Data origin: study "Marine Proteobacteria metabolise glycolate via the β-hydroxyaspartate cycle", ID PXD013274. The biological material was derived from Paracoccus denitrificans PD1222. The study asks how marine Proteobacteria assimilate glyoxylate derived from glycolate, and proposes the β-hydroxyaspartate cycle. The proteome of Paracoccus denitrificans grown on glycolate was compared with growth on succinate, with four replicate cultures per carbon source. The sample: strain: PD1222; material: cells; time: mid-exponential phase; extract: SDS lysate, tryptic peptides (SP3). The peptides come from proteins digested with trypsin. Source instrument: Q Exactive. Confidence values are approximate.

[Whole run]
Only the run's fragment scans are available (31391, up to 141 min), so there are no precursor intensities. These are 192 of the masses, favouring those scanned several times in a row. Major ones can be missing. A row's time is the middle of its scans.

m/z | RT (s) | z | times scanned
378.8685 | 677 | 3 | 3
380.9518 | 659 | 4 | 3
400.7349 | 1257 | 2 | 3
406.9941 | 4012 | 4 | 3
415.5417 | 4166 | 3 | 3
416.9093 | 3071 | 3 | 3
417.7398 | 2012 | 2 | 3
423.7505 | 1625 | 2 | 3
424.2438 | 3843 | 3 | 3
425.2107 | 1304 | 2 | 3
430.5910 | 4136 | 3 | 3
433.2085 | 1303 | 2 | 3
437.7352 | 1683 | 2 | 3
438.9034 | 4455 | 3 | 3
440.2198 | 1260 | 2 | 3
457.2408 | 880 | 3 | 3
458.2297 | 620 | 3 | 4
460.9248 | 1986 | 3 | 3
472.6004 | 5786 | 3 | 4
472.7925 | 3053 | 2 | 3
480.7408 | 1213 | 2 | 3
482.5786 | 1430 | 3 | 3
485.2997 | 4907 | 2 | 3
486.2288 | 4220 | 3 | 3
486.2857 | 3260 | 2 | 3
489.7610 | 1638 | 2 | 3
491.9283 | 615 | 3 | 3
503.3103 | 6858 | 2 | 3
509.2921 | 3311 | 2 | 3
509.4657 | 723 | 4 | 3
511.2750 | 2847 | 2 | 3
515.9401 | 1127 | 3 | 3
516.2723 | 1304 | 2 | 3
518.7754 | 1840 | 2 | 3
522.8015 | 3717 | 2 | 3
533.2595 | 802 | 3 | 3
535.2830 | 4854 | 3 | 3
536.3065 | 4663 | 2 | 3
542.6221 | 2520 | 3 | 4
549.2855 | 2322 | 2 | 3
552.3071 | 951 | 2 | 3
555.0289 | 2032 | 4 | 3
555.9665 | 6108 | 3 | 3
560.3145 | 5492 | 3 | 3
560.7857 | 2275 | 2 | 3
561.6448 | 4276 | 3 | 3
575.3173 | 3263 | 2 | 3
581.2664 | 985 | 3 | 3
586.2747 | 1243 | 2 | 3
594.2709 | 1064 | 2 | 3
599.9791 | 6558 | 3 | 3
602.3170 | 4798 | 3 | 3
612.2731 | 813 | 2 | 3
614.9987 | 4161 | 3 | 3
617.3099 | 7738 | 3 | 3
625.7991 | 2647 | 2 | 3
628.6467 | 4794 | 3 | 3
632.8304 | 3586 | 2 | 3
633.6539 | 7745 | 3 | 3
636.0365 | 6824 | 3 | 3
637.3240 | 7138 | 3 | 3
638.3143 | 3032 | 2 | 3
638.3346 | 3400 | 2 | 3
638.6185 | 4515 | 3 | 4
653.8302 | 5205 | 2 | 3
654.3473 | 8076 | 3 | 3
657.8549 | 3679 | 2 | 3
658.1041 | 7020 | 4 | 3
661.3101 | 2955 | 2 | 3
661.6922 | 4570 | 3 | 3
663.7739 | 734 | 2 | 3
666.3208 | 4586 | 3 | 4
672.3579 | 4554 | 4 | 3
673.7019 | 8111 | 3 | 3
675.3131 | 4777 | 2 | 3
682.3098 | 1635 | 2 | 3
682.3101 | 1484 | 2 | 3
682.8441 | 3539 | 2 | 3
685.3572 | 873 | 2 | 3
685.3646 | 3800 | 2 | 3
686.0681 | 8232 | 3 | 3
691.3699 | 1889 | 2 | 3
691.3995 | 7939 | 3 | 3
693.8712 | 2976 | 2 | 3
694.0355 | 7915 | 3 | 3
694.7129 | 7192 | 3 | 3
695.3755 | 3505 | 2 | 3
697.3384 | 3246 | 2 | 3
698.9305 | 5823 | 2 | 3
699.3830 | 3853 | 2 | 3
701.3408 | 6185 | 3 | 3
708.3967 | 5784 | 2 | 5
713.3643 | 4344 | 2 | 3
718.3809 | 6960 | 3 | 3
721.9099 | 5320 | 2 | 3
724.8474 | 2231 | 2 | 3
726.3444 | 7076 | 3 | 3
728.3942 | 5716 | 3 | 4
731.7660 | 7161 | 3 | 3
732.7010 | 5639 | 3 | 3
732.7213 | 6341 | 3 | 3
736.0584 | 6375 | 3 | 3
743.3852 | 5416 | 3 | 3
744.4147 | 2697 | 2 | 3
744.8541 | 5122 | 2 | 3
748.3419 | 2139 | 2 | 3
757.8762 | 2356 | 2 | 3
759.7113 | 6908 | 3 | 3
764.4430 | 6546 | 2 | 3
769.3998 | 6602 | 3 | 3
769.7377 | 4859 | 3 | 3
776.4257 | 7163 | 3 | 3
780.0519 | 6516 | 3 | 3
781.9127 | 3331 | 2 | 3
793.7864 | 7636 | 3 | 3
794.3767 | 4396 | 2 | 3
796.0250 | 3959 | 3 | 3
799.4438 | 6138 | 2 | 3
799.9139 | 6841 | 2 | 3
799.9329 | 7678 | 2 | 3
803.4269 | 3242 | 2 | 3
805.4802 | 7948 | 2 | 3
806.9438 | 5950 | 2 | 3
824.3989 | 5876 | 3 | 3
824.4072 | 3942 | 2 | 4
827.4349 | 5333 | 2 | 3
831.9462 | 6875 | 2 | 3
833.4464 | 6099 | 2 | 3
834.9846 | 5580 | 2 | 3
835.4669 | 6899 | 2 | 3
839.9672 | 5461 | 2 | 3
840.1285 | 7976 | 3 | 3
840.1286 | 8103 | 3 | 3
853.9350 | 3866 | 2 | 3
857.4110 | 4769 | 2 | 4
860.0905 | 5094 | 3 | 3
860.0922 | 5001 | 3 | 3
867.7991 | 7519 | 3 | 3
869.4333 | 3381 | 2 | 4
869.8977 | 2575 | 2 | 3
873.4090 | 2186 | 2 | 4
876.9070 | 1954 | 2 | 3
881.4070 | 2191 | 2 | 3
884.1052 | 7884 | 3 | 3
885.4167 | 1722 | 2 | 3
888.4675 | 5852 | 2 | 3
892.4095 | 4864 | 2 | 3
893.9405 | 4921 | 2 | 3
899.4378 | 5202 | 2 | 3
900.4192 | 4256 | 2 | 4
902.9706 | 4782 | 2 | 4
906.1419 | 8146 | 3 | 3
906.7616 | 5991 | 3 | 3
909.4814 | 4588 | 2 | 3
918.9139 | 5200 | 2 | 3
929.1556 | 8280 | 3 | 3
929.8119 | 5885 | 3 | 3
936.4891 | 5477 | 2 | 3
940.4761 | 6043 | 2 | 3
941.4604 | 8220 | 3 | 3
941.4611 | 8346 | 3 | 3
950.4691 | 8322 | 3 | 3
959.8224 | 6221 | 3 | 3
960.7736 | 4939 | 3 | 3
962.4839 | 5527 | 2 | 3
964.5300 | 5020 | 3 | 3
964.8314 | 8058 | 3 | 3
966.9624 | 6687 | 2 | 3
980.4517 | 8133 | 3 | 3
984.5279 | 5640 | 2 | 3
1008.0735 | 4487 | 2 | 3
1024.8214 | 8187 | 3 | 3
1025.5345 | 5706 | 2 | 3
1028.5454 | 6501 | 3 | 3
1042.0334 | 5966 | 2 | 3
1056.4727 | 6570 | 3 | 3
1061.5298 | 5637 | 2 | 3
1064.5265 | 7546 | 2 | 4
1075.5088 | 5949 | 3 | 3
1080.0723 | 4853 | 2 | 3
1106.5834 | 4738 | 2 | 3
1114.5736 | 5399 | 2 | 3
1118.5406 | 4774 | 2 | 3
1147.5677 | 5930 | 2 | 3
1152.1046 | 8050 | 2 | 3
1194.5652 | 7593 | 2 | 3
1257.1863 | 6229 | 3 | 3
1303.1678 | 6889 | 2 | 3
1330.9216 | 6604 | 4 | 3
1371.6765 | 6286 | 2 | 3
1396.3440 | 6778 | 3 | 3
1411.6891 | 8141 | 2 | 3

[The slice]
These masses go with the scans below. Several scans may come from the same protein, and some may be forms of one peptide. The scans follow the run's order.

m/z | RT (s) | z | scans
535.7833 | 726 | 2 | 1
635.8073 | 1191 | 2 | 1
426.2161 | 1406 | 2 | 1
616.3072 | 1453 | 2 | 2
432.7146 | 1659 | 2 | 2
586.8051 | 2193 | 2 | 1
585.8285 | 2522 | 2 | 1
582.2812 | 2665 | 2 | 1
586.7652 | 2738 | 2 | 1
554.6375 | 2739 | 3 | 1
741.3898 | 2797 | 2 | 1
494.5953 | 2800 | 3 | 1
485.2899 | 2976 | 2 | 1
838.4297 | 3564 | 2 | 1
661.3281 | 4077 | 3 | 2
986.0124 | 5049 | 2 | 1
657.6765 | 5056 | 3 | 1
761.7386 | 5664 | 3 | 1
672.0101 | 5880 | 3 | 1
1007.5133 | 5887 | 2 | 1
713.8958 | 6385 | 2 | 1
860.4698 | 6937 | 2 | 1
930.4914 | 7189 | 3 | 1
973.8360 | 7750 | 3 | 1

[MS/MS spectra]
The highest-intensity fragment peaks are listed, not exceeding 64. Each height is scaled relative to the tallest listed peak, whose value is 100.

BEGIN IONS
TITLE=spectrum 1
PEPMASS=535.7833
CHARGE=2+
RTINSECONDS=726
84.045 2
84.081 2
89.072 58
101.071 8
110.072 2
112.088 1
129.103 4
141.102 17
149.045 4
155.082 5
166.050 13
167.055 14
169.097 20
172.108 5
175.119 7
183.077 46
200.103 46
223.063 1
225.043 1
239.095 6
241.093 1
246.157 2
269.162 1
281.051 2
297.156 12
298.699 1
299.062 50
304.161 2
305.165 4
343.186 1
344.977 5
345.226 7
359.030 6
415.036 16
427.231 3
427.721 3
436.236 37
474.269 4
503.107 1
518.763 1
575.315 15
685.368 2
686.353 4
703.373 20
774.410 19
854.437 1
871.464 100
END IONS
What each peak is:
y8: 871.464
b2-NH3: 183.077
b2: 200.103
y8^2+: 436.236
y6: 703.373
PA internal: 169.097
y7: 774.410
PA-CO internal: 141.102
y5: 575.315
b3: 297.156
imm. Q: 101.071
y3: 345.226
y1: 175.119
a2: 172.108
y6-NH3: 686.353
y4: 474.269
y8-H2O^2+: 427.231
y8-NH3^2+: 427.721
imm. E-H2O: 84.045
y2: 246.157
y6-H2O: 685.368
y8-NH3: 854.437
y6-H2O^2+: 343.186
a3: 269.162
imm. R-NH3: 112.088
Proposed peptide: AQPAQTEVAR (prob. 0.99)
From: Histidine--tRNA ligase (hisS, A1B3C5)

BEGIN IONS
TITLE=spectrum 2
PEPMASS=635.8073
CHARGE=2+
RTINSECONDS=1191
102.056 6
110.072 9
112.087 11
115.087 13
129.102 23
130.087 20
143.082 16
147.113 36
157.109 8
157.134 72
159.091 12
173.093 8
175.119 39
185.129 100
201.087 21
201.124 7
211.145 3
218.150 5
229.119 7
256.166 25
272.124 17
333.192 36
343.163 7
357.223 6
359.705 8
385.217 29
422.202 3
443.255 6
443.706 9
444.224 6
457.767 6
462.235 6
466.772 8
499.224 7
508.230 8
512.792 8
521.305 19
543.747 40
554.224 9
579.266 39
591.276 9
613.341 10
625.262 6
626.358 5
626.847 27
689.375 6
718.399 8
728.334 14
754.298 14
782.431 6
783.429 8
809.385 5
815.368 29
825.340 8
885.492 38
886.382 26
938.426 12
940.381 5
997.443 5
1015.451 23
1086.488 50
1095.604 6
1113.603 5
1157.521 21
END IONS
What each peak is:
b2: 185.129
a2: 157.134
y9: 1086.488
y9^2+: 543.747
y10^2+: 579.266
y2: 333.192
y1: 147.113
y6: 815.368
b3: 256.166
y8: 1015.451
y1-H2O: 129.102
y10: 1157.521
AE internal: 201.087
y1-NH3: 130.087
AAE internal: 272.124
AA internal: 143.082
y5: 728.334
AA-CO internal: 115.087
b9: 938.426
imm. W: 159.091
y4: 591.276
y7^2+: 443.706
imm. H: 110.072
y8^2+: 508.230
AE-CO internal: 173.093
AAEA internal: 343.163
y8-H2O^2+: 499.224
y3: 462.235
y3-H2O: 444.224
imm. E: 102.056
y8-H2O: 997.443
b8: 809.385
Proposed peptide: IAAEASHEEWK (prob. 0.99)
From: Histidine--tRNA ligase (hisS, A1B3C5)

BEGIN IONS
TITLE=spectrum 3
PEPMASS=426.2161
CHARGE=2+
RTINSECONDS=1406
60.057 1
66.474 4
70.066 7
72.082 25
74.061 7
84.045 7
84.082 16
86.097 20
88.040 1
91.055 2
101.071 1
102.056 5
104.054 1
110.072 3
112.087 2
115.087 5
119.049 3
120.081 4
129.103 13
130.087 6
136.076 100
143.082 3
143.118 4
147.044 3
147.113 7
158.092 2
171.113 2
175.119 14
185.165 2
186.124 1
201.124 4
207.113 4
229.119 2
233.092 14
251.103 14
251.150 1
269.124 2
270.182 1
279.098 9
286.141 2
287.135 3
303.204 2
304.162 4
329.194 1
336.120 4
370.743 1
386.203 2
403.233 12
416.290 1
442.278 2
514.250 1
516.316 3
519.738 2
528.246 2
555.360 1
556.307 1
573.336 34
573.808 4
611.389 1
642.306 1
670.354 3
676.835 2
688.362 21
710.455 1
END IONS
What each peak is:
imm. Y: 136.076
y5: 573.336
imm. V: 72.082
y6: 688.362
imm. L/I: 86.097
y1: 175.119
a2: 251.103
y3: 403.233
b2: 279.098
imm. E-H2O: 84.045
imm. E: 102.056
VE-CO internal: 201.124
b3: 336.120
GL-CO internal: 143.118
y2: 304.162
y2-NH3: 287.135
y6-H2O: 670.354
y4: 516.316
imm. R-NH3: 112.087
GL internal: 171.113
VE internal: 229.119
DGL internal: 286.141
y1-NH3: 158.092
y3-NH3: 386.203
imm. D: 88.040
GLV internal: 270.182
y5-NH3: 556.307
Proposed peptide: YDGLVER (prob. 0.99)
From: Histidine--tRNA ligase (hisS, A1B3C5)

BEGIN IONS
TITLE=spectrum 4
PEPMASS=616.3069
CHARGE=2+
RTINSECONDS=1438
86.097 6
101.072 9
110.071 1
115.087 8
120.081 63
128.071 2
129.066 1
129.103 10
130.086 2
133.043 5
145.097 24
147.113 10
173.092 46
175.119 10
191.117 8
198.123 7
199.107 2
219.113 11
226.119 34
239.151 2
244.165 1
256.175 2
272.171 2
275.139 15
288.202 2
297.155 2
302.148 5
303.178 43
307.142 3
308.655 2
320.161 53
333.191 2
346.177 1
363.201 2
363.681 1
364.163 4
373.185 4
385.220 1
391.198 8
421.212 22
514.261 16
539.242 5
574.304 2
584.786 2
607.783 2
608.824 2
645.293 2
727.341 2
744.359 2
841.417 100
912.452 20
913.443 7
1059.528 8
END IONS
What each peak is:
y7: 841.417
imm. F: 120.081
b3: 320.161
b2: 173.092
y2: 303.178
PQ internal: 226.119
a2: 145.097
y7^2+: 421.212
y8: 912.452
AF internal: 219.113
y1: 175.119
imm. Q: 101.072
b4: 391.198
y9: 1059.528
AF-CO internal: 191.117
PQ-CO internal: 198.123
b3-H2O: 302.148
b4-H2O: 373.185
a4: 363.201
y6: 744.359
PT internal: 199.107
y5^2+: 308.655
y6-NH3: 727.341
APQ internal: 297.155
y6-H2O^2+: 363.681
Proposed peptide: TAFAPQPTDQR (prob. 0.99)
From: Cupin 2, conserved barrel domain protein (Pden_1043, A1B0W0)

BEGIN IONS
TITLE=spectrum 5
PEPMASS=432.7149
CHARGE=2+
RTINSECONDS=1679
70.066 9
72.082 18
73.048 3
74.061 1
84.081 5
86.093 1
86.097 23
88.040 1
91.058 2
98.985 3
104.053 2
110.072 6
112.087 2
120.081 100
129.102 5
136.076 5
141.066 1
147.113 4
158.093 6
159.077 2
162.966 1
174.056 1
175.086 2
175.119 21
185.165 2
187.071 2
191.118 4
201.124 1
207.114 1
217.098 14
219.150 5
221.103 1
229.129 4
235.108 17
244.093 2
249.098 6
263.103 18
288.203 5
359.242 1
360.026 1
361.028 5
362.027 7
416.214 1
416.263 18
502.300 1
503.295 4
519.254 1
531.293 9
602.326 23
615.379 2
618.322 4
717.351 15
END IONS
What each peak is:
imm. F: 120.081
imm. L/I: 86.097
y6: 602.326
y1: 175.119
b2: 263.103
y4: 416.263
a2: 235.108
y7: 717.351
y5: 531.293
y1-NH3: 158.093
y2: 288.203
imm. R-NH3: 112.087
DA internal: 187.071
ADG internal: 244.093
DA-CO internal: 159.077
y3: 359.242
imm. D: 88.040
Proposed peptide: FDADGAIR (prob. 0.99)
From: Uncharacterized protein (Pden_0681, A1AZU9)

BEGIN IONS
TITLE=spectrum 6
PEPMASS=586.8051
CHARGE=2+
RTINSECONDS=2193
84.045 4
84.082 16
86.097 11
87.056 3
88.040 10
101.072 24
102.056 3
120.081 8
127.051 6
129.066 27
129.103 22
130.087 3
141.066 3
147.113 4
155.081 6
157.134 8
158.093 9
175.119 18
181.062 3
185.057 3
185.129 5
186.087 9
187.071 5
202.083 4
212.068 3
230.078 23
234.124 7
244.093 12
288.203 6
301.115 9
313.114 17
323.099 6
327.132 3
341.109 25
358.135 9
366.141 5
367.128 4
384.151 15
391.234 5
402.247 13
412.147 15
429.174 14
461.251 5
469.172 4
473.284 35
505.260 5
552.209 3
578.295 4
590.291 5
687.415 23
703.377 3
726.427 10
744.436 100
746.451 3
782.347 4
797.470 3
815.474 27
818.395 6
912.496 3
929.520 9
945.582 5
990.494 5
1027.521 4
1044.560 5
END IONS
What each peak is:
y7: 744.436
y4: 473.284
b2: 129.066
y8: 815.474
b4-NH3: 341.109
a2: 101.072
y6: 687.415
DN internal: 230.078
y1: 175.119
b5-NH3: 412.147
b5: 429.174
y3: 402.247
b3: 244.093
imm. L/I: 86.097
y7-H2O: 726.427
imm. D: 88.040
y9: 929.520
y1-NH3: 158.093
b4: 358.135
ADN internal: 301.115
NA internal: 186.087
LA-CO internal: 157.134
y2: 288.203
LA internal: 185.129
AD internal: 187.071
b6-NH3: 469.172
DN-CO internal: 202.083
y10-NH3: 1027.521
precursor-NH3^2+: 578.295
imm. N: 87.056
y9-NH3: 912.496
y8-H2O: 797.470
Proposed peptide: GADNAGTLANLR (prob. 0.99)
From: Histidine--tRNA ligase (hisS, A1B3C5)

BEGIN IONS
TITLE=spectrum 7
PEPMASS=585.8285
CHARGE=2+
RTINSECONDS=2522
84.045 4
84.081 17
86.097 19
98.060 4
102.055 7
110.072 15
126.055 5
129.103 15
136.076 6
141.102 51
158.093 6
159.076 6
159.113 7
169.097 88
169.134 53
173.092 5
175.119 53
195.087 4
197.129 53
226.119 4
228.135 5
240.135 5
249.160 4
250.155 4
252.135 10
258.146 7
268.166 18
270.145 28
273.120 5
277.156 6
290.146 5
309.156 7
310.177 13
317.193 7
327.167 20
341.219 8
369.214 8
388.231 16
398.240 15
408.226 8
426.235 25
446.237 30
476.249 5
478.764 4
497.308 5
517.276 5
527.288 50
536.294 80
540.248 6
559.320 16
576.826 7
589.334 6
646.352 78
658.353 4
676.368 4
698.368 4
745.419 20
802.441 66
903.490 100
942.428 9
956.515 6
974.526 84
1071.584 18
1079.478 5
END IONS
What each peak is:
y9: 903.490
PA internal: 169.097
y10: 974.526
y11^2+: 536.294
y6: 646.352
y8: 802.441
a2: 169.134
y1: 175.119
b2: 197.129
PA-CO internal: 141.102
y11-H2O^2+: 527.288
y4: 446.237
PAT internal: 270.145
b5: 426.235
PATG internal: 327.167
y7: 745.419
imm. L/I: 86.097
y11: 1071.584
b3: 268.166
y5: 559.320
a5: 398.240
PAT-H2O internal: 252.135
a4: 341.219
b4: 369.214
b5-H2O: 408.226
TGV internal: 258.146
precursor-H2O^2+: 576.826
y1-NH3: 158.093
y10-H2O: 956.515
TG internal: 159.076
AT internal: 173.092
TGV-H2O internal: 240.135
y2: 290.146
y2-NH3: 273.120
y10-H2O^2+: 478.764
b3-H2O: 250.155
Proposed peptide: VPATGVSIGVDR (prob. 0.99)
From: Histidine--tRNA ligase (hisS, A1B3C5)

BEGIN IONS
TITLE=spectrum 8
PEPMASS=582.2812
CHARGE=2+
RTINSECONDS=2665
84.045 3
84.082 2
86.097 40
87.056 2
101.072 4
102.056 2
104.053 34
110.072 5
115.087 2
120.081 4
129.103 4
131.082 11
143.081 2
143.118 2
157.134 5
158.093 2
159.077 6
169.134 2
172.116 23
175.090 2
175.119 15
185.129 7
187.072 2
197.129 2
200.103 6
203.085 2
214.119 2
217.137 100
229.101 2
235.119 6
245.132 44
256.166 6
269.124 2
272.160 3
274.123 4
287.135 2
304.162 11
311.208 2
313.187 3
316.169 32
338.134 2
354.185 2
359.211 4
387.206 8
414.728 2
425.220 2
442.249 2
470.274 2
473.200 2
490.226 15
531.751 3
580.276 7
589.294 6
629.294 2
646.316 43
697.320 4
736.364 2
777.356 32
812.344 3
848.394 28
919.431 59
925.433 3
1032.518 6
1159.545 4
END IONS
What each peak is:
a2: 217.137
y9: 919.431
b2: 245.132
y6: 646.316
imm. L/I: 86.097
imm. M: 104.053
b3: 316.169
y7: 777.356
y8: 848.394
y1: 175.119
y4: 490.226
y2: 304.162
b4: 387.206
LA internal: 185.129
y5: 589.294
GE-CO internal: 159.077
y10: 1032.518
LAA internal: 256.166
LA-CO internal: 157.134
a4: 359.211
AAM internal: 274.123
imm. E-H2O: 84.045
AA-CO internal: 115.087
y6-NH3: 629.294
AA internal: 143.081
y4-NH3: 473.200
imm. E: 102.056
GVG internal: 214.119
AM-CO internal: 175.090
y2-NH3: 287.135
AM internal: 203.085
y1-NH3: 158.093
GE internal: 187.072
Proposed peptide: MLAAMGVGEER (prob. 0.99)
From: Histidine--tRNA ligase (hisS, A1B3C5)

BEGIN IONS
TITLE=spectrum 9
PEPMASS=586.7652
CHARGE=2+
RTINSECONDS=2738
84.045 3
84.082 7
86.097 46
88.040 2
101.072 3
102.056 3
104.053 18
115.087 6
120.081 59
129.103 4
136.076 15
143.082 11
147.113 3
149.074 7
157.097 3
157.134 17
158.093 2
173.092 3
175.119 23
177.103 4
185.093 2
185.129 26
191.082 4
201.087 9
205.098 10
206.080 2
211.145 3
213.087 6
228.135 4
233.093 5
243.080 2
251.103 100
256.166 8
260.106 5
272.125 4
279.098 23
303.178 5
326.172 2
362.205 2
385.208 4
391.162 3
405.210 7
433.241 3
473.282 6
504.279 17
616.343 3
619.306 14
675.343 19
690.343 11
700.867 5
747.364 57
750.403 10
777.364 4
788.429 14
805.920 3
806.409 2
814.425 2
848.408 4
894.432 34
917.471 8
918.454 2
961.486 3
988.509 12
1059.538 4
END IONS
What each peak is:
a2: 251.103
imm. F: 120.081
y7: 747.364
y8: 894.432
b2: 279.098
y1: 175.119
y4: 504.279
imm. Y: 136.076
y5: 619.306
y6: 690.343
FG internal: 205.098
y3: 405.210
FG-CO internal: 177.103
imm. E: 102.056
imm. E-H2O: 84.045
FGAD internal: 391.162
y1-NH3: 158.093
a1: 88.040
Proposed peptide: DYFGADVTER (prob. 0.99)
From: Histidine--tRNA ligase (hisS, A1B3C5)
Probable co-eluting peptide: LAAEISDNLAR (2+, m/z 586.82): b2 185.129, b3 256.166, b4 385.208, y4 473.282, y6 675.343, y7 788.429, y8 917.471, y9 988.509, y10 1059.538

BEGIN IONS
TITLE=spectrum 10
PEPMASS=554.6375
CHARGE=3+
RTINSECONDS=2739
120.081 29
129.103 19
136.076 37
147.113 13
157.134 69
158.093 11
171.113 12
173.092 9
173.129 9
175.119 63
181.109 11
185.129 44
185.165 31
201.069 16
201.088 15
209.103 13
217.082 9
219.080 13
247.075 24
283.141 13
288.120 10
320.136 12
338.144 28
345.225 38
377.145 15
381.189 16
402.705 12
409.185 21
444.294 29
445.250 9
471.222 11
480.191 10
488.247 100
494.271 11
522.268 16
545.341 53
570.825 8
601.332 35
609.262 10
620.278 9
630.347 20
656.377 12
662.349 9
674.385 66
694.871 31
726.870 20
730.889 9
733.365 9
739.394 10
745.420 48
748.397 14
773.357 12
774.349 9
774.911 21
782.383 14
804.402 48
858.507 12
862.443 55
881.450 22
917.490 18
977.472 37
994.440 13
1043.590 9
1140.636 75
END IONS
What each peak is:
y11: 1140.636
a2: 157.134
y6: 674.385
y1: 175.119
y5: 545.341
b8: 804.402
y7: 745.420
b2: 185.129
y3: 345.225
b14^2+: 694.871
y4: 444.294
EAH internal: 338.144
y15^2+: 774.911
AEAH internal: 409.185
y12-H2O^2+: 630.347
b9: 917.490
b5: 522.268
AE internal: 201.088
PGQ internal: 283.141
AH internal: 209.103
y8: 858.507
EAH-H2O internal: 320.136
VA internal: 171.113
b8^2+: 402.705
y6-H2O: 656.377
AH-CO internal: 181.109
y1-NH3: 158.093
a5: 494.271
y14^2+: 739.394
AE-CO internal: 173.092
y10: 1043.590
y11^2+: 570.825
Proposed peptide: LAEAHPGQLAETVAVR (prob. 0.99)
From: Uncharacterized protein (Pden_0681, A1AZU9)

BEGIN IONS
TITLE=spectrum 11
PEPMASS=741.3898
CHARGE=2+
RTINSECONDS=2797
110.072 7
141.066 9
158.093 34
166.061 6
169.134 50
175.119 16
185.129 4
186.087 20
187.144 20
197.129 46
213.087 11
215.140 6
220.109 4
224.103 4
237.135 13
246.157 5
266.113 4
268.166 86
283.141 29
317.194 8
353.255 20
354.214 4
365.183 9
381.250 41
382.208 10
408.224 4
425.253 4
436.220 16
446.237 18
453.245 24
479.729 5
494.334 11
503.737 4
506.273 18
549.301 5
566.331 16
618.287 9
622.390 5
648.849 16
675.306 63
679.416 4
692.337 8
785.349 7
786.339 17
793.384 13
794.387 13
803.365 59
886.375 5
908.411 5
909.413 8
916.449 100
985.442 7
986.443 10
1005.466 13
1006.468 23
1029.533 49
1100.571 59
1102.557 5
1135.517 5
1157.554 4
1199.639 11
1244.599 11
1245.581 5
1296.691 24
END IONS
What each peak is:
y9: 916.449
APV internal: 268.166
y7: 675.306
y8: 803.365
y11: 1100.571
PV-CO internal: 169.134
y10: 1029.533
PV internal: 197.129
PVAI internal: 381.250
a2: 158.093
b3: 283.141
b5: 453.245
y13: 1296.691
b2: 186.087
y4: 446.237
y8-NH3: 786.339
b6: 566.331
y1: 175.119
y13^2+: 648.849
b5-NH3: 436.220
PVAII internal: 494.334
y12: 1199.639
b4: 382.208
y6: 618.287
b4-NH3: 365.183
y3: 317.194
y8-H2O: 785.349
b6-NH3: 549.301
PVAIIQ internal: 622.390
y2: 246.157
a4: 354.214
b7: 679.416
AI internal: 185.129
b3-NH3: 266.113
a5: 425.253
Proposed peptide: NAPVAIIQGGDEAAR (prob. 0.99)
From: Histidine--tRNA ligase (hisS, A1B3C5)

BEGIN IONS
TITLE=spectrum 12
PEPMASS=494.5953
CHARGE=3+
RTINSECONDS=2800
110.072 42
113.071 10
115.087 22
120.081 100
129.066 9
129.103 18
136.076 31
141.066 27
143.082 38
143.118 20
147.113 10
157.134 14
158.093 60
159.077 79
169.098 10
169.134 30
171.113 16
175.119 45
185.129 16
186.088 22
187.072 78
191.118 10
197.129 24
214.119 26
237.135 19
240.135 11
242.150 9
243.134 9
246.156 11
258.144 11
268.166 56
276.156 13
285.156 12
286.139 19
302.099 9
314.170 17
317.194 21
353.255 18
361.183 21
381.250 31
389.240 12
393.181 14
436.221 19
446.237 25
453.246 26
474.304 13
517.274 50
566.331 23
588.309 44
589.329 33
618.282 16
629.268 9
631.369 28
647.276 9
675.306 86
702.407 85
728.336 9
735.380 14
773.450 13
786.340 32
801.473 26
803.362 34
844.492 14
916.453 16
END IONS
The same neutral mass as scan 11, at another charge and at about the same time. The peaks in common include scan 11's y1, y2, y3, y4, y6, y7, y8 and y9.
What each peak is:
y7: 675.306
a2: 158.093
APV internal: 268.166
y1: 175.119
y8: 803.362
y8-NH3: 786.340
PVAI internal: 381.250
b5: 453.246
y4: 446.237
b6: 566.331
b2: 186.088
y3: 317.194
b5-NH3: 436.221
y9: 916.453
y6: 618.282
y8-H2O^2+: 393.181
y2: 246.156
GDE internal: 302.099
Proposed peptide: NAPVAIIQGGDEAAR (prob. 0.99)
From: Histidine--tRNA ligase (hisS, A1B3C5)
Probable co-eluting peptide: DAVALEIEK (2+, m/z 494.27): y1 147.113, b2 187.072, y2 276.156, b3 286.139, y3 389.240, y5 631.369, y6 702.407, y7 801.473

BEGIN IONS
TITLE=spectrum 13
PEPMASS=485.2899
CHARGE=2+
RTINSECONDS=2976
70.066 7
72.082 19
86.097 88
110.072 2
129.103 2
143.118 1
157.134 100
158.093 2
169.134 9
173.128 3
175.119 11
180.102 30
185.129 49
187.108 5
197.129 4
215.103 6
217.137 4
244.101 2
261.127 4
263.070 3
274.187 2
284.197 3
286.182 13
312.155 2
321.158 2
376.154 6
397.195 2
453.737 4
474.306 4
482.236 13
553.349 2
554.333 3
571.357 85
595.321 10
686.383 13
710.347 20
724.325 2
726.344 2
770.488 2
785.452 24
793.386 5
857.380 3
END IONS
What each peak is:
a2: 157.134
imm. L/I: 86.097
y5: 571.357
b2: 185.129
y7: 785.452
imm. V: 72.082
y6: 686.383
y5^2+: 286.182
y1: 175.119
imm. P: 70.066
VD internal: 215.103
VD-CO internal: 187.108
y4: 474.306
b3: 284.197
y5-NH3: 554.333
y1-NH3: 158.093
VDP internal: 312.155
y2: 274.187
y5-H2O: 553.349
Proposed peptide: AIVDPSIVR (prob. 0.99)
From: Histidine--tRNA ligase (hisS, A1B3C5)
Probable co-eluting peptide: LM[Oxidation]DLGSYR (2+, m/z 485.74): b2 261.127, b3 376.154, y4 482.236, y5 595.321, y6 710.347, y7 857.380

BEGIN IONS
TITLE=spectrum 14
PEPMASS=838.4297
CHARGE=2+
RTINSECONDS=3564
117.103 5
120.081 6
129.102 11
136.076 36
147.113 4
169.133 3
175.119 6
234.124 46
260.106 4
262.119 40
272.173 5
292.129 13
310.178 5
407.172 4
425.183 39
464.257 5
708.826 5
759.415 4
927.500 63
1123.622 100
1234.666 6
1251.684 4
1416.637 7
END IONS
What each peak is:
y11: 1123.622
y9: 927.500
a2: 234.124
b2: 262.119
b3: 425.183
imm. Y: 136.076
YQ internal: 292.129
y12-NH3: 1234.666
imm. F: 120.081
y1: 175.119
y9^2+: 464.257
b3-H2O: 407.172
y12: 1251.684
y7: 759.415
Proposed peptide: NFYQPVPANGNISVR (prob. 0.90)
From: Cupin 2, conserved barrel domain protein (Pden_1043, A1B0W0)

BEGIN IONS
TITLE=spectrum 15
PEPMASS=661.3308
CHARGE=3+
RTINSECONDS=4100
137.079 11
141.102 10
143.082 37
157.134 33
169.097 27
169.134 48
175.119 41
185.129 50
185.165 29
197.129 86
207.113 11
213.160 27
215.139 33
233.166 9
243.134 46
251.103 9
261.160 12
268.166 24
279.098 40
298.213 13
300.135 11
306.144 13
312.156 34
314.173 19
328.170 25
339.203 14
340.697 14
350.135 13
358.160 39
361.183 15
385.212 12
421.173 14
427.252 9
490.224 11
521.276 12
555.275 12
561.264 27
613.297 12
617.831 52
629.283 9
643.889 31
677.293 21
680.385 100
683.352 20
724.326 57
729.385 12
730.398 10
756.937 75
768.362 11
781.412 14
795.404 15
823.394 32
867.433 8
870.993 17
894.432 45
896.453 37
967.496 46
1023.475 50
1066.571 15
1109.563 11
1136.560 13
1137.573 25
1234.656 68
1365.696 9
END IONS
What each peak is:
y6: 680.385
y12: 1234.656
y12^2+: 617.831
y9: 967.496
y1: 175.119
b2: 143.082
y8: 896.453
DPV internal: 312.156
PVM internal: 328.170
PAV internal: 268.166
y13^2+: 683.352
y10: 1066.571
y7: 795.404
y6^2+: 340.697
y15^2+: 781.412
b4: 421.173
PAVA internal: 339.203
AYD internal: 350.135
b3: 306.144
PAVATD internal: 555.275
MPA internal: 300.135
y13: 1365.696
Proposed peptide: AAYDPVMPAVATDPSHALR (prob. 0.99)
From: Uncharacterized protein (Pden_0681, A1AZU9)
Probable co-eluting peptide: ALIEAVYAEADR (2+, m/z 660.84): b2 185.129, b3 298.213, y3 361.183, y4 490.224, y5 561.264, y6 724.326, y7 823.394, y8 894.432, y9 1023.475, y10 1136.560

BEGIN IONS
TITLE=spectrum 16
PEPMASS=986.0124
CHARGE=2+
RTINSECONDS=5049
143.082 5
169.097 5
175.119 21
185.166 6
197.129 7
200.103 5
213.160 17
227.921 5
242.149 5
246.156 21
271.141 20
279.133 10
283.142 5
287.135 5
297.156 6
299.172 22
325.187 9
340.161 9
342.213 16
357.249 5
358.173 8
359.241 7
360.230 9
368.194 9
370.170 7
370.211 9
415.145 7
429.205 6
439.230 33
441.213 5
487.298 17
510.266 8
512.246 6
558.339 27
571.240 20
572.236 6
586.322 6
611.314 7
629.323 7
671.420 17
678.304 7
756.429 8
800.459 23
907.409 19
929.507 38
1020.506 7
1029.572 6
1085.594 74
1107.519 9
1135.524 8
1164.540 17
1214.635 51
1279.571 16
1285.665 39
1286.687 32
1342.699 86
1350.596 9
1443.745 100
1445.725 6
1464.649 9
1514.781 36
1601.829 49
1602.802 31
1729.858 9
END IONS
What each peak is:
y14: 1443.745
y13: 1342.699
y10: 1085.594
y11: 1214.635
y16: 1601.829
y12: 1285.665
y8: 929.507
y15: 1514.781
b6-H2O: 439.230
y5: 558.339
y7: 800.459
b4: 299.172
y2: 246.156
y1: 175.119
y4: 487.298
y6: 671.420
y3-NH3: 342.213
b5: 370.211
y18: 1729.858
b7-H2O: 510.266
y3: 359.241
b8: 629.323
b8-H2O: 611.314
b2: 143.082
b3: 242.149
GASA internal: 287.135
AQ internal: 200.103
Proposed peptide: AAVGASATGAEGVEELAQIAR (prob. 0.99)
From: Histidine--tRNA ligase (hisS, A1B3C5)
Probable co-eluting peptide: LVFFNADGSLSAAC[Carbamidomethyl]GNATR (2+, m/z 985.97): b2 213.160, b3 360.230, y6 678.304, y9 907.409, y11 1107.519, y12 1164.540, y13 1279.571, y15 1464.649

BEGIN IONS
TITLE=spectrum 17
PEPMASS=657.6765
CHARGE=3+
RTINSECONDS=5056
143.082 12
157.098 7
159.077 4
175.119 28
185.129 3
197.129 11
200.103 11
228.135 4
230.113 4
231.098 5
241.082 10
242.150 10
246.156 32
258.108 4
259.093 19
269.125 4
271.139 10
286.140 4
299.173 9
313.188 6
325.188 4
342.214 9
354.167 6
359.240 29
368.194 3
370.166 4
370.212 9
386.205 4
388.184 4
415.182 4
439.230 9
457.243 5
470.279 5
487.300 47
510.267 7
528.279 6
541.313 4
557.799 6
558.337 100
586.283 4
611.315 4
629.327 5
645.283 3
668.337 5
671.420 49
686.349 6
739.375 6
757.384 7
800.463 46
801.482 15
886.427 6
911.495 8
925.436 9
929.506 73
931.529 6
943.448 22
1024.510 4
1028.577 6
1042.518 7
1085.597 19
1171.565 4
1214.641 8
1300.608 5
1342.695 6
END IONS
The same neutral mass as scan 16, at another charge and at about the same time. Shared peaks include scan 16's y4, y5, y6, y7, y8, y10, y11 and y13.
What each peak is:
y5: 558.337
y8: 929.506
y6: 671.420
y4: 487.300
y7: 800.463
y2: 246.156
y3: 359.240
y1: 175.119
b12: 943.448
y10: 1085.597
EE internal: 259.093
b2: 143.082
AQ internal: 200.103
b3: 242.150
EE-H2O internal: 241.082
y3-NH3: 342.214
b12-H2O: 925.436
b5: 370.212
b6-H2O: 439.230
b4: 299.173
y8-H2O: 911.495
y11: 1214.641
b10: 757.384
VG internal: 157.098
b13: 1042.518
b7-H2O: 510.267
b9: 686.349
b11: 886.427
y9: 1028.577
b7: 528.279
b10-H2O: 739.375
LAQ internal: 313.188
y13: 1342.695
b8: 629.327
b9-H2O: 668.337
b15: 1300.608
b6: 457.243
EE-CO internal: 231.098
b8-H2O: 611.315
b14: 1171.565
y5-NH3: 541.313
GAE internal: 258.108
AVG internal: 228.135
AS internal: 159.077
ASA internal: 230.113
EGV internal: 286.140
b13-H2O: 1024.510
EGVE internal: 415.182
LA internal: 185.129
Proposed peptide: AAVGASATGAEGVEELAQIAR (prob. 0.99)
From: Histidine--tRNA ligase (hisS, A1B3C5)

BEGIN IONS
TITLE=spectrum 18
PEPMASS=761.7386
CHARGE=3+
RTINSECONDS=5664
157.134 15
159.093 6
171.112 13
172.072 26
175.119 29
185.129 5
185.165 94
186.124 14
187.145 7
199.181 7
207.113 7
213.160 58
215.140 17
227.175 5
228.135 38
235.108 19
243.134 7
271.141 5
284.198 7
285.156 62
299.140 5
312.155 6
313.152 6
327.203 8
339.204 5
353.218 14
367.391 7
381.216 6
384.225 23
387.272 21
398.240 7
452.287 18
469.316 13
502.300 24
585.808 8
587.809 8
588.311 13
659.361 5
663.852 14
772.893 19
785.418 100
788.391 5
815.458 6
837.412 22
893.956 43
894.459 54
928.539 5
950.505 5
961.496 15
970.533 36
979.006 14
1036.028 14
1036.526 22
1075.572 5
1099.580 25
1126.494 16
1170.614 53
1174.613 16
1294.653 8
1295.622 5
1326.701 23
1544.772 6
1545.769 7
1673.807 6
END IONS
What each peak is:
y7: 785.418
a2: 185.165
LNG internal: 285.156
b2: 213.160
y17^2+ M+1: 894.459
y11: 1170.614
y17^2+: 893.956
LN internal: 228.135
y9: 970.533
y1: 175.119
NG internal: 172.072
y10: 1099.580
y4: 502.300
b4: 384.225
y13: 1326.701
y16^2+: 837.412
y20^2+ M+1: 1036.526
y3: 387.272
y15^2+: 772.893
LE-CO internal: 215.140
y13^2+: 663.852
y19^2+: 979.006
y20^2+: 1036.028
GK internal: 186.124
GI internal: 171.112
b3: 327.203
y11^2+: 585.808
LE internal: 243.134
GIL internal: 284.198
IL-CO internal: 199.181
LNGI internal: 398.240
y15 M+1: 1545.769
y16: 1673.807
y15: 1544.772
y18^2+: 950.505
IL internal: 227.175
Proposed peptide: VLNGILESMGVAEGKPADDVLR (prob. 0.99)
From: Histidine--tRNA ligase (hisS, A1B3C5)

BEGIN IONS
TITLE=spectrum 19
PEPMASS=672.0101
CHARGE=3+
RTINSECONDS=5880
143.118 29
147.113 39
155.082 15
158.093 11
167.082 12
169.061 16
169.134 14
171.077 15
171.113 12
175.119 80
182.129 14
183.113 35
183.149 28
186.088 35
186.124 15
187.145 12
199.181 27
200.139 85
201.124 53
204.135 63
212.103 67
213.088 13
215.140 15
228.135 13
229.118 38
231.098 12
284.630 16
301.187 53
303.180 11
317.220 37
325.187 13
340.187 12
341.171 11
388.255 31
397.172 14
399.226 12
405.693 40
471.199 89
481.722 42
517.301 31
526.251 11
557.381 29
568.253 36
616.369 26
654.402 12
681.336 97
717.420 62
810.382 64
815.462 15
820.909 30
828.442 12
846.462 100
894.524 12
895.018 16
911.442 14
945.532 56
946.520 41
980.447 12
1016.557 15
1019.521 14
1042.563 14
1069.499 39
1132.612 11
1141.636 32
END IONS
What each peak is:
y8: 846.462
b6: 681.336
b4: 471.199
b7: 810.382
y2: 204.135
y7: 717.420
y9: 945.532
TV internal: 201.124
b7^2+: 405.693
b10: 1069.499
y1: 147.113
VE internal: 229.118
y3: 317.220
b5: 568.253
TV-H2O internal: 183.113
y5: 517.301
y4: 388.255
AV-CO internal: 143.118
y6: 616.369
b5^2+: 284.630
y10: 1016.557
y2-H2O: 186.124
b8: 911.442
ET-H2O internal: 213.088
b9-H2O: 980.447
AV internal: 171.113
y8-H2O: 828.442
EPL internal: 340.187
ET internal: 231.098
b6^2+: 341.171
b10-H2O^2+: 526.251
Proposed peptide: HGFEPLETSAVETVEALGK (prob. 0.99)
From: Histidine--tRNA ligase (hisS, A1B3C5)

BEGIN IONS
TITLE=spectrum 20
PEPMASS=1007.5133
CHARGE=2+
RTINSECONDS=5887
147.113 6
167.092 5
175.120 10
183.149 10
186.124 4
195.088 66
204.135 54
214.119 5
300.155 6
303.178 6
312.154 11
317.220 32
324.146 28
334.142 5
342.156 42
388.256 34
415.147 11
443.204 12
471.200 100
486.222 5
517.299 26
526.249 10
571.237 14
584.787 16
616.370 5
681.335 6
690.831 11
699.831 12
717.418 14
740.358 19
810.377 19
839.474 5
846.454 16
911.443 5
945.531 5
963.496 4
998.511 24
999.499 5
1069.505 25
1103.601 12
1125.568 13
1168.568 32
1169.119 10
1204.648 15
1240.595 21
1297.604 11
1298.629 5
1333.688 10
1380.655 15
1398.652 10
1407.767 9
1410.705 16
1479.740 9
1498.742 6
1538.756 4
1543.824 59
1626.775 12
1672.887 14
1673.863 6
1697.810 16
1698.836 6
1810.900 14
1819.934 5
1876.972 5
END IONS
Same neutral mass as scan 19, in a different charge state and at about the same time. Recurring here: scan 19's y2, y3, y4, y5, y6, y7, y8 and y9.
What each peak is:
b4: 471.200
b2: 195.088
y15: 1543.824
y2: 204.135
b3: 342.156
y4: 388.256
y3: 317.220
b11: 1168.568
b3-H2O: 324.146
y5: 517.299
b10: 1069.505
precursor-H2O^2+: 998.511
b7: 810.377
b14-H2O^2+: 740.358
y8: 846.454
b11^2+: 584.787
b16: 1697.810
y12: 1204.648
b13-H2O: 1380.655
y16: 1672.887
b17: 1810.900
y7: 717.418
b13^2+: 699.831
b15: 1626.775
y11: 1103.601
a4: 443.204
b13-H2O^2+: 690.831
b12: 1297.604
y13: 1333.688
b13: 1398.652
b10-H2O^2+: 526.249
b14-H2O: 1479.740
b6: 681.335
y1: 147.113
AVE internal: 300.155
y6: 616.370
y17: 1819.934
GFE internal: 334.142
y18: 1876.972
y9: 945.531
a2: 167.092
b8: 911.443
y2-H2O: 186.124
Proposed peptide: HGFEPLETSAVETVEALGK (prob. 0.99)
From: Histidine--tRNA ligase (hisS, A1B3C5)

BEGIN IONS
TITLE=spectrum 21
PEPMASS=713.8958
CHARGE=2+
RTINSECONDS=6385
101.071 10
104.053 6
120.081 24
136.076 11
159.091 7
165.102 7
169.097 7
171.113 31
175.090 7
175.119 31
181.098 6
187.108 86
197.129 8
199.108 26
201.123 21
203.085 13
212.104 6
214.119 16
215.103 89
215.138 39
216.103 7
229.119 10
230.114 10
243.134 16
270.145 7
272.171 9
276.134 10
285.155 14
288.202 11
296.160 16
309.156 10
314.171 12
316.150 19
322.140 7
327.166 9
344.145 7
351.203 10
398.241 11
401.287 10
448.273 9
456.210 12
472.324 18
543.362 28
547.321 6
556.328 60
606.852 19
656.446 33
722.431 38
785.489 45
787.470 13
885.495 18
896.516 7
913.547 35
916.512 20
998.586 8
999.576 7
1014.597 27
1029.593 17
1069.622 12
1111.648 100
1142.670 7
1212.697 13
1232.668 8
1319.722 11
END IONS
What each peak is:
y10: 1111.648
b2: 215.103
a2: 187.108
y10^2+: 556.328
y7: 785.489
y8: 913.547
y6: 656.446
y1: 175.119
TP-CO internal: 171.113
y5: 543.362
y9: 1014.597
TP internal: 199.108
VT internal: 201.123
y11^2+: 606.852
b3: 316.150
y4: 472.324
y11: 1212.697
PTQE internal: 456.210
y2: 288.202
y3: 401.287
PTQ-H2O internal: 309.156
TQ internal: 230.114
imm. Q: 101.071
y8-H2O^2+: 448.273
PTQ internal: 327.166
y8-NH3: 896.516
TQ-H2O internal: 212.104
TP-H2O internal: 181.098
y10-H2O^2+: 547.321
Proposed peptide: DVTPTQELAALIR (prob. 0.99)
From: Uncharacterized protein (Pden_0681, A1AZU9)
Probable co-eluting peptide: EIAMVFQSYALYPHLTVR (3+, m/z 713.38): b2 243.134, b3 314.171, y6 722.431, y7 885.495, y9 1069.622

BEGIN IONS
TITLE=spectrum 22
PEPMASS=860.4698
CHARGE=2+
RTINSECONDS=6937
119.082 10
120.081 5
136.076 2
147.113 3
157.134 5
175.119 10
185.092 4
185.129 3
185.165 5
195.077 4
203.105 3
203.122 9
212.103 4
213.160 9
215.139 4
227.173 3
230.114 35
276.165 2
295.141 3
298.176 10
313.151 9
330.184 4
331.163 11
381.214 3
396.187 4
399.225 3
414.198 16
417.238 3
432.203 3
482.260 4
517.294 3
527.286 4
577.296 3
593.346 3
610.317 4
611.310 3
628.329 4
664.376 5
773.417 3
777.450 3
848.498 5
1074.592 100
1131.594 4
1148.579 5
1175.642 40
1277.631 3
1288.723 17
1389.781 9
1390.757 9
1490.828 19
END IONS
What each peak is:
y10: 1074.592
y11: 1175.642
b2: 230.114
y14: 1490.828
y12: 1288.723
b4-H2O: 414.198
b3: 331.163
y1: 175.119
y13: 1389.781
b3-H2O: 313.151
y8: 848.498
imm. F: 120.081
AI-CO internal: 157.134
y6: 664.376
TL internal: 215.139
b6-H2O: 628.329
TT-H2O internal: 185.092
b5-H2O: 527.286
b2-H2O: 212.103
PEAIA internal: 482.260
AI internal: 185.129
y5: 593.346
y7: 777.450
b4: 432.203
TT internal: 203.105
y2: 276.165
Proposed peptide: TQTTLTPEAIAGLFTR (prob. 0.99)
From: Uncharacterized protein (Pden_0681, A1AZU9)

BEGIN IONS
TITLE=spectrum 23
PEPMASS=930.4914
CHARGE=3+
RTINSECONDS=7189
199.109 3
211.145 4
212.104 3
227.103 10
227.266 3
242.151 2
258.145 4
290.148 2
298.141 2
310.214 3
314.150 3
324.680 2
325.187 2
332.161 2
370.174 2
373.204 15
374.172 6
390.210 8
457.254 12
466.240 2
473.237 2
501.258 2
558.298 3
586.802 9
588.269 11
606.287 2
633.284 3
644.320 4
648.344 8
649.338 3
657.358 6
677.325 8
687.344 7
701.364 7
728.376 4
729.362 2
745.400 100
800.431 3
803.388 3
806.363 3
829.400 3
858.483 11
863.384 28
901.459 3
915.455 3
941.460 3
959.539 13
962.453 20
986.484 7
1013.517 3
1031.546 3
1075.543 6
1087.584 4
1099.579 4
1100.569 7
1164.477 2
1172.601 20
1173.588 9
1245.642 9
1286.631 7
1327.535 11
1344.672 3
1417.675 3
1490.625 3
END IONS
What each peak is:
y7: 745.400
y7^2+: 373.204
y9: 959.539
PEFVD internal: 588.269
y8: 858.483
PE internal: 227.103
y12: 1245.642
y6: 648.344
b10: 1100.569
PEF internal: 374.172
b6: 657.358
LP internal: 211.145
y7-NH3: 728.376
SIG internal: 258.145
y10: 1087.584
SPF-H2O internal: 314.150
b5: 558.298
b12: 1344.672
b9: 1013.517
PGG internal: 212.104
PE-CO internal: 199.109
y6^2+: 324.680
IQ internal: 242.151
PEFV internal: 473.237
SPF internal: 332.161
APE internal: 298.141
Proposed peptide: IAPEFVDIQSPFSIGTQTLPPGGYVR (prob. 0.90)
From: Cupin 2, conserved barrel domain protein (Pden_1043, A1B0W0)
Probable co-eluting peptide: GKETLDPAEWFVMNPIVGEATDGTGR (3+, m/z 930.78): y4 390.210, y6 606.287, b6 644.320, y7 677.325, y8 806.363, y9 863.384, b9 941.460, y10 962.453, y11 1075.543, y13 1286.631, y14 1417.675

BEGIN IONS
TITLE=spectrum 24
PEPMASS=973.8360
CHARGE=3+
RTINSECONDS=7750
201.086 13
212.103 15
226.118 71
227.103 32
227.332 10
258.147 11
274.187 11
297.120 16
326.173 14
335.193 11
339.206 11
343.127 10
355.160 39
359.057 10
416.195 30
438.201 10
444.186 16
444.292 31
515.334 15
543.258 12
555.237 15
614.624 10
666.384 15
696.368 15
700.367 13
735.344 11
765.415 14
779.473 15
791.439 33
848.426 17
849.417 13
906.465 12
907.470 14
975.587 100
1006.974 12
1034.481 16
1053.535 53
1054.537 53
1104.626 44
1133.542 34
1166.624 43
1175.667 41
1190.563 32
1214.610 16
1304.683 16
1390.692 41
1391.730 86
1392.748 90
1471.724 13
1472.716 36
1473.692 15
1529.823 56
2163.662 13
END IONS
What each peak is:
y9: 975.587
b2-H2O: 226.118
y14: 1529.823
y10: 1104.626
y22^2+: 1166.624
b14: 1390.692
y11: 1175.667
b3-H2O: 355.160
b11: 1133.542
b12: 1190.563
b2-NH3: 227.103
b8-NH3^2+: 416.195
b8: 848.426
b10: 1034.481
y6: 666.384
PEQAE internal: 555.237
y7: 779.473
y14^2+: 765.415
EPV internal: 326.173
GLS internal: 258.147
y3: 335.193
Proposed peptide: KDESGAFIEGVGLSPEQAEPVLAFLTSK (prob. 0.90)
From: Histidine--tRNA ligase (hisS, A1B3C5)
Probable co-eluting peptide: EAGGFVESIRPDQSPVESGSIVAANPQLFDEFAGLVR (4+, m/z 972.99): b2 201.086, y2 274.187, y4 444.292, y5 515.334, y7 791.439, y8 906.465, y9 1053.535, y12 1391.730, b14 1473.692

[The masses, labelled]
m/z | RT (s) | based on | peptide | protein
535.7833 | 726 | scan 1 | AQPAQTEVAR | hisS
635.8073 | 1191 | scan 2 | IAAEASHEEWK | hisS
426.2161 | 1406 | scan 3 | YDGLVER | hisS
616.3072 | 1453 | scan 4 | TAFAPQPTDQR | Cupin 2, conserved barrel domain protein (A1B0W0)
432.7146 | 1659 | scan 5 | FDADGAIR | Uncharacterized protein (A1AZU9)
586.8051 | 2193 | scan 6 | GADNAGTLANLR | hisS
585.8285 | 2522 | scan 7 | VPATGVSIGVDR | hisS
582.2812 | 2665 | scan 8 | MLAAMGVGEER | hisS
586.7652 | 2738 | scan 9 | DYFGADVTER | hisS
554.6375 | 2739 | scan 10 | LAEAHPGQLAETVAVR | Uncharacterized protein (A1AZU9)
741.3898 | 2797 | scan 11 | NAPVAIIQGGDEAAR | hisS
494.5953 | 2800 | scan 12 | NAPVAIIQGGDEAAR | hisS
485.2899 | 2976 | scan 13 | AIVDPSIVR | hisS
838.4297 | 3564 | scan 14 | NFYQPVPANGNISVR | Cupin 2, conserved barrel domain protein (A1B0W0)
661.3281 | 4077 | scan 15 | AAYDPVMPAVATDPSHALR | Uncharacterized protein (A1AZU9)
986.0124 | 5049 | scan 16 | AAVGASATGAEGVEELAQIAR | hisS
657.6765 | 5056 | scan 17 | AAVGASATGAEGVEELAQIAR | hisS
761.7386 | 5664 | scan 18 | VLNGILESMGVAEGKPADDVLR | hisS
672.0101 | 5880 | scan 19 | HGFEPLETSAVETVEALGK | hisS
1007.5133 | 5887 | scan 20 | HGFEPLETSAVETVEALGK | hisS
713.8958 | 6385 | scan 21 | DVTPTQELAALIR | Uncharacterized protein (A1AZU9)
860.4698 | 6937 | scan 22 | TQTTLTPEAIAGLFTR | Uncharacterized protein (A1AZU9)
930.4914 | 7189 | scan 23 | IAPEFVDIQSPFSIGTQTLPPGGYVR | Cupin 2, conserved barrel domain protein (A1B0W0)
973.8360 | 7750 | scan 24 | KDESGAFIEGVGLSPEQAEPVLAFLTSK | hisS

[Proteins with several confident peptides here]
- Scans 1, 2, 3, 6, 7, 8, 9, 11, 12, 13, 16, 17, 18, 19, 20 and 24: 13 peptides of Histidine--tRNA ligase (hisS, A1B3C5). These scans cover residues 21-30, 44-62, 184-205, 227-307, 344-350, 356-367, 434-448 and 462-482 of its 494 residues.
- Scans 4, 14 and 23: 3 peptides of Cupin 2, conserved barrel domain protein (Pden_1043, A1B0W0). These scans cover residues 30-70 and 168-178 of its 181 residues.
- Scans 5, 10, 15, 21 and 22: 5 peptides of Uncharacterized protein (Pden_0681, A1AZU9). These scans cover residues 2-17, 114-121, 133-148 and 156-187 of its 194 residues.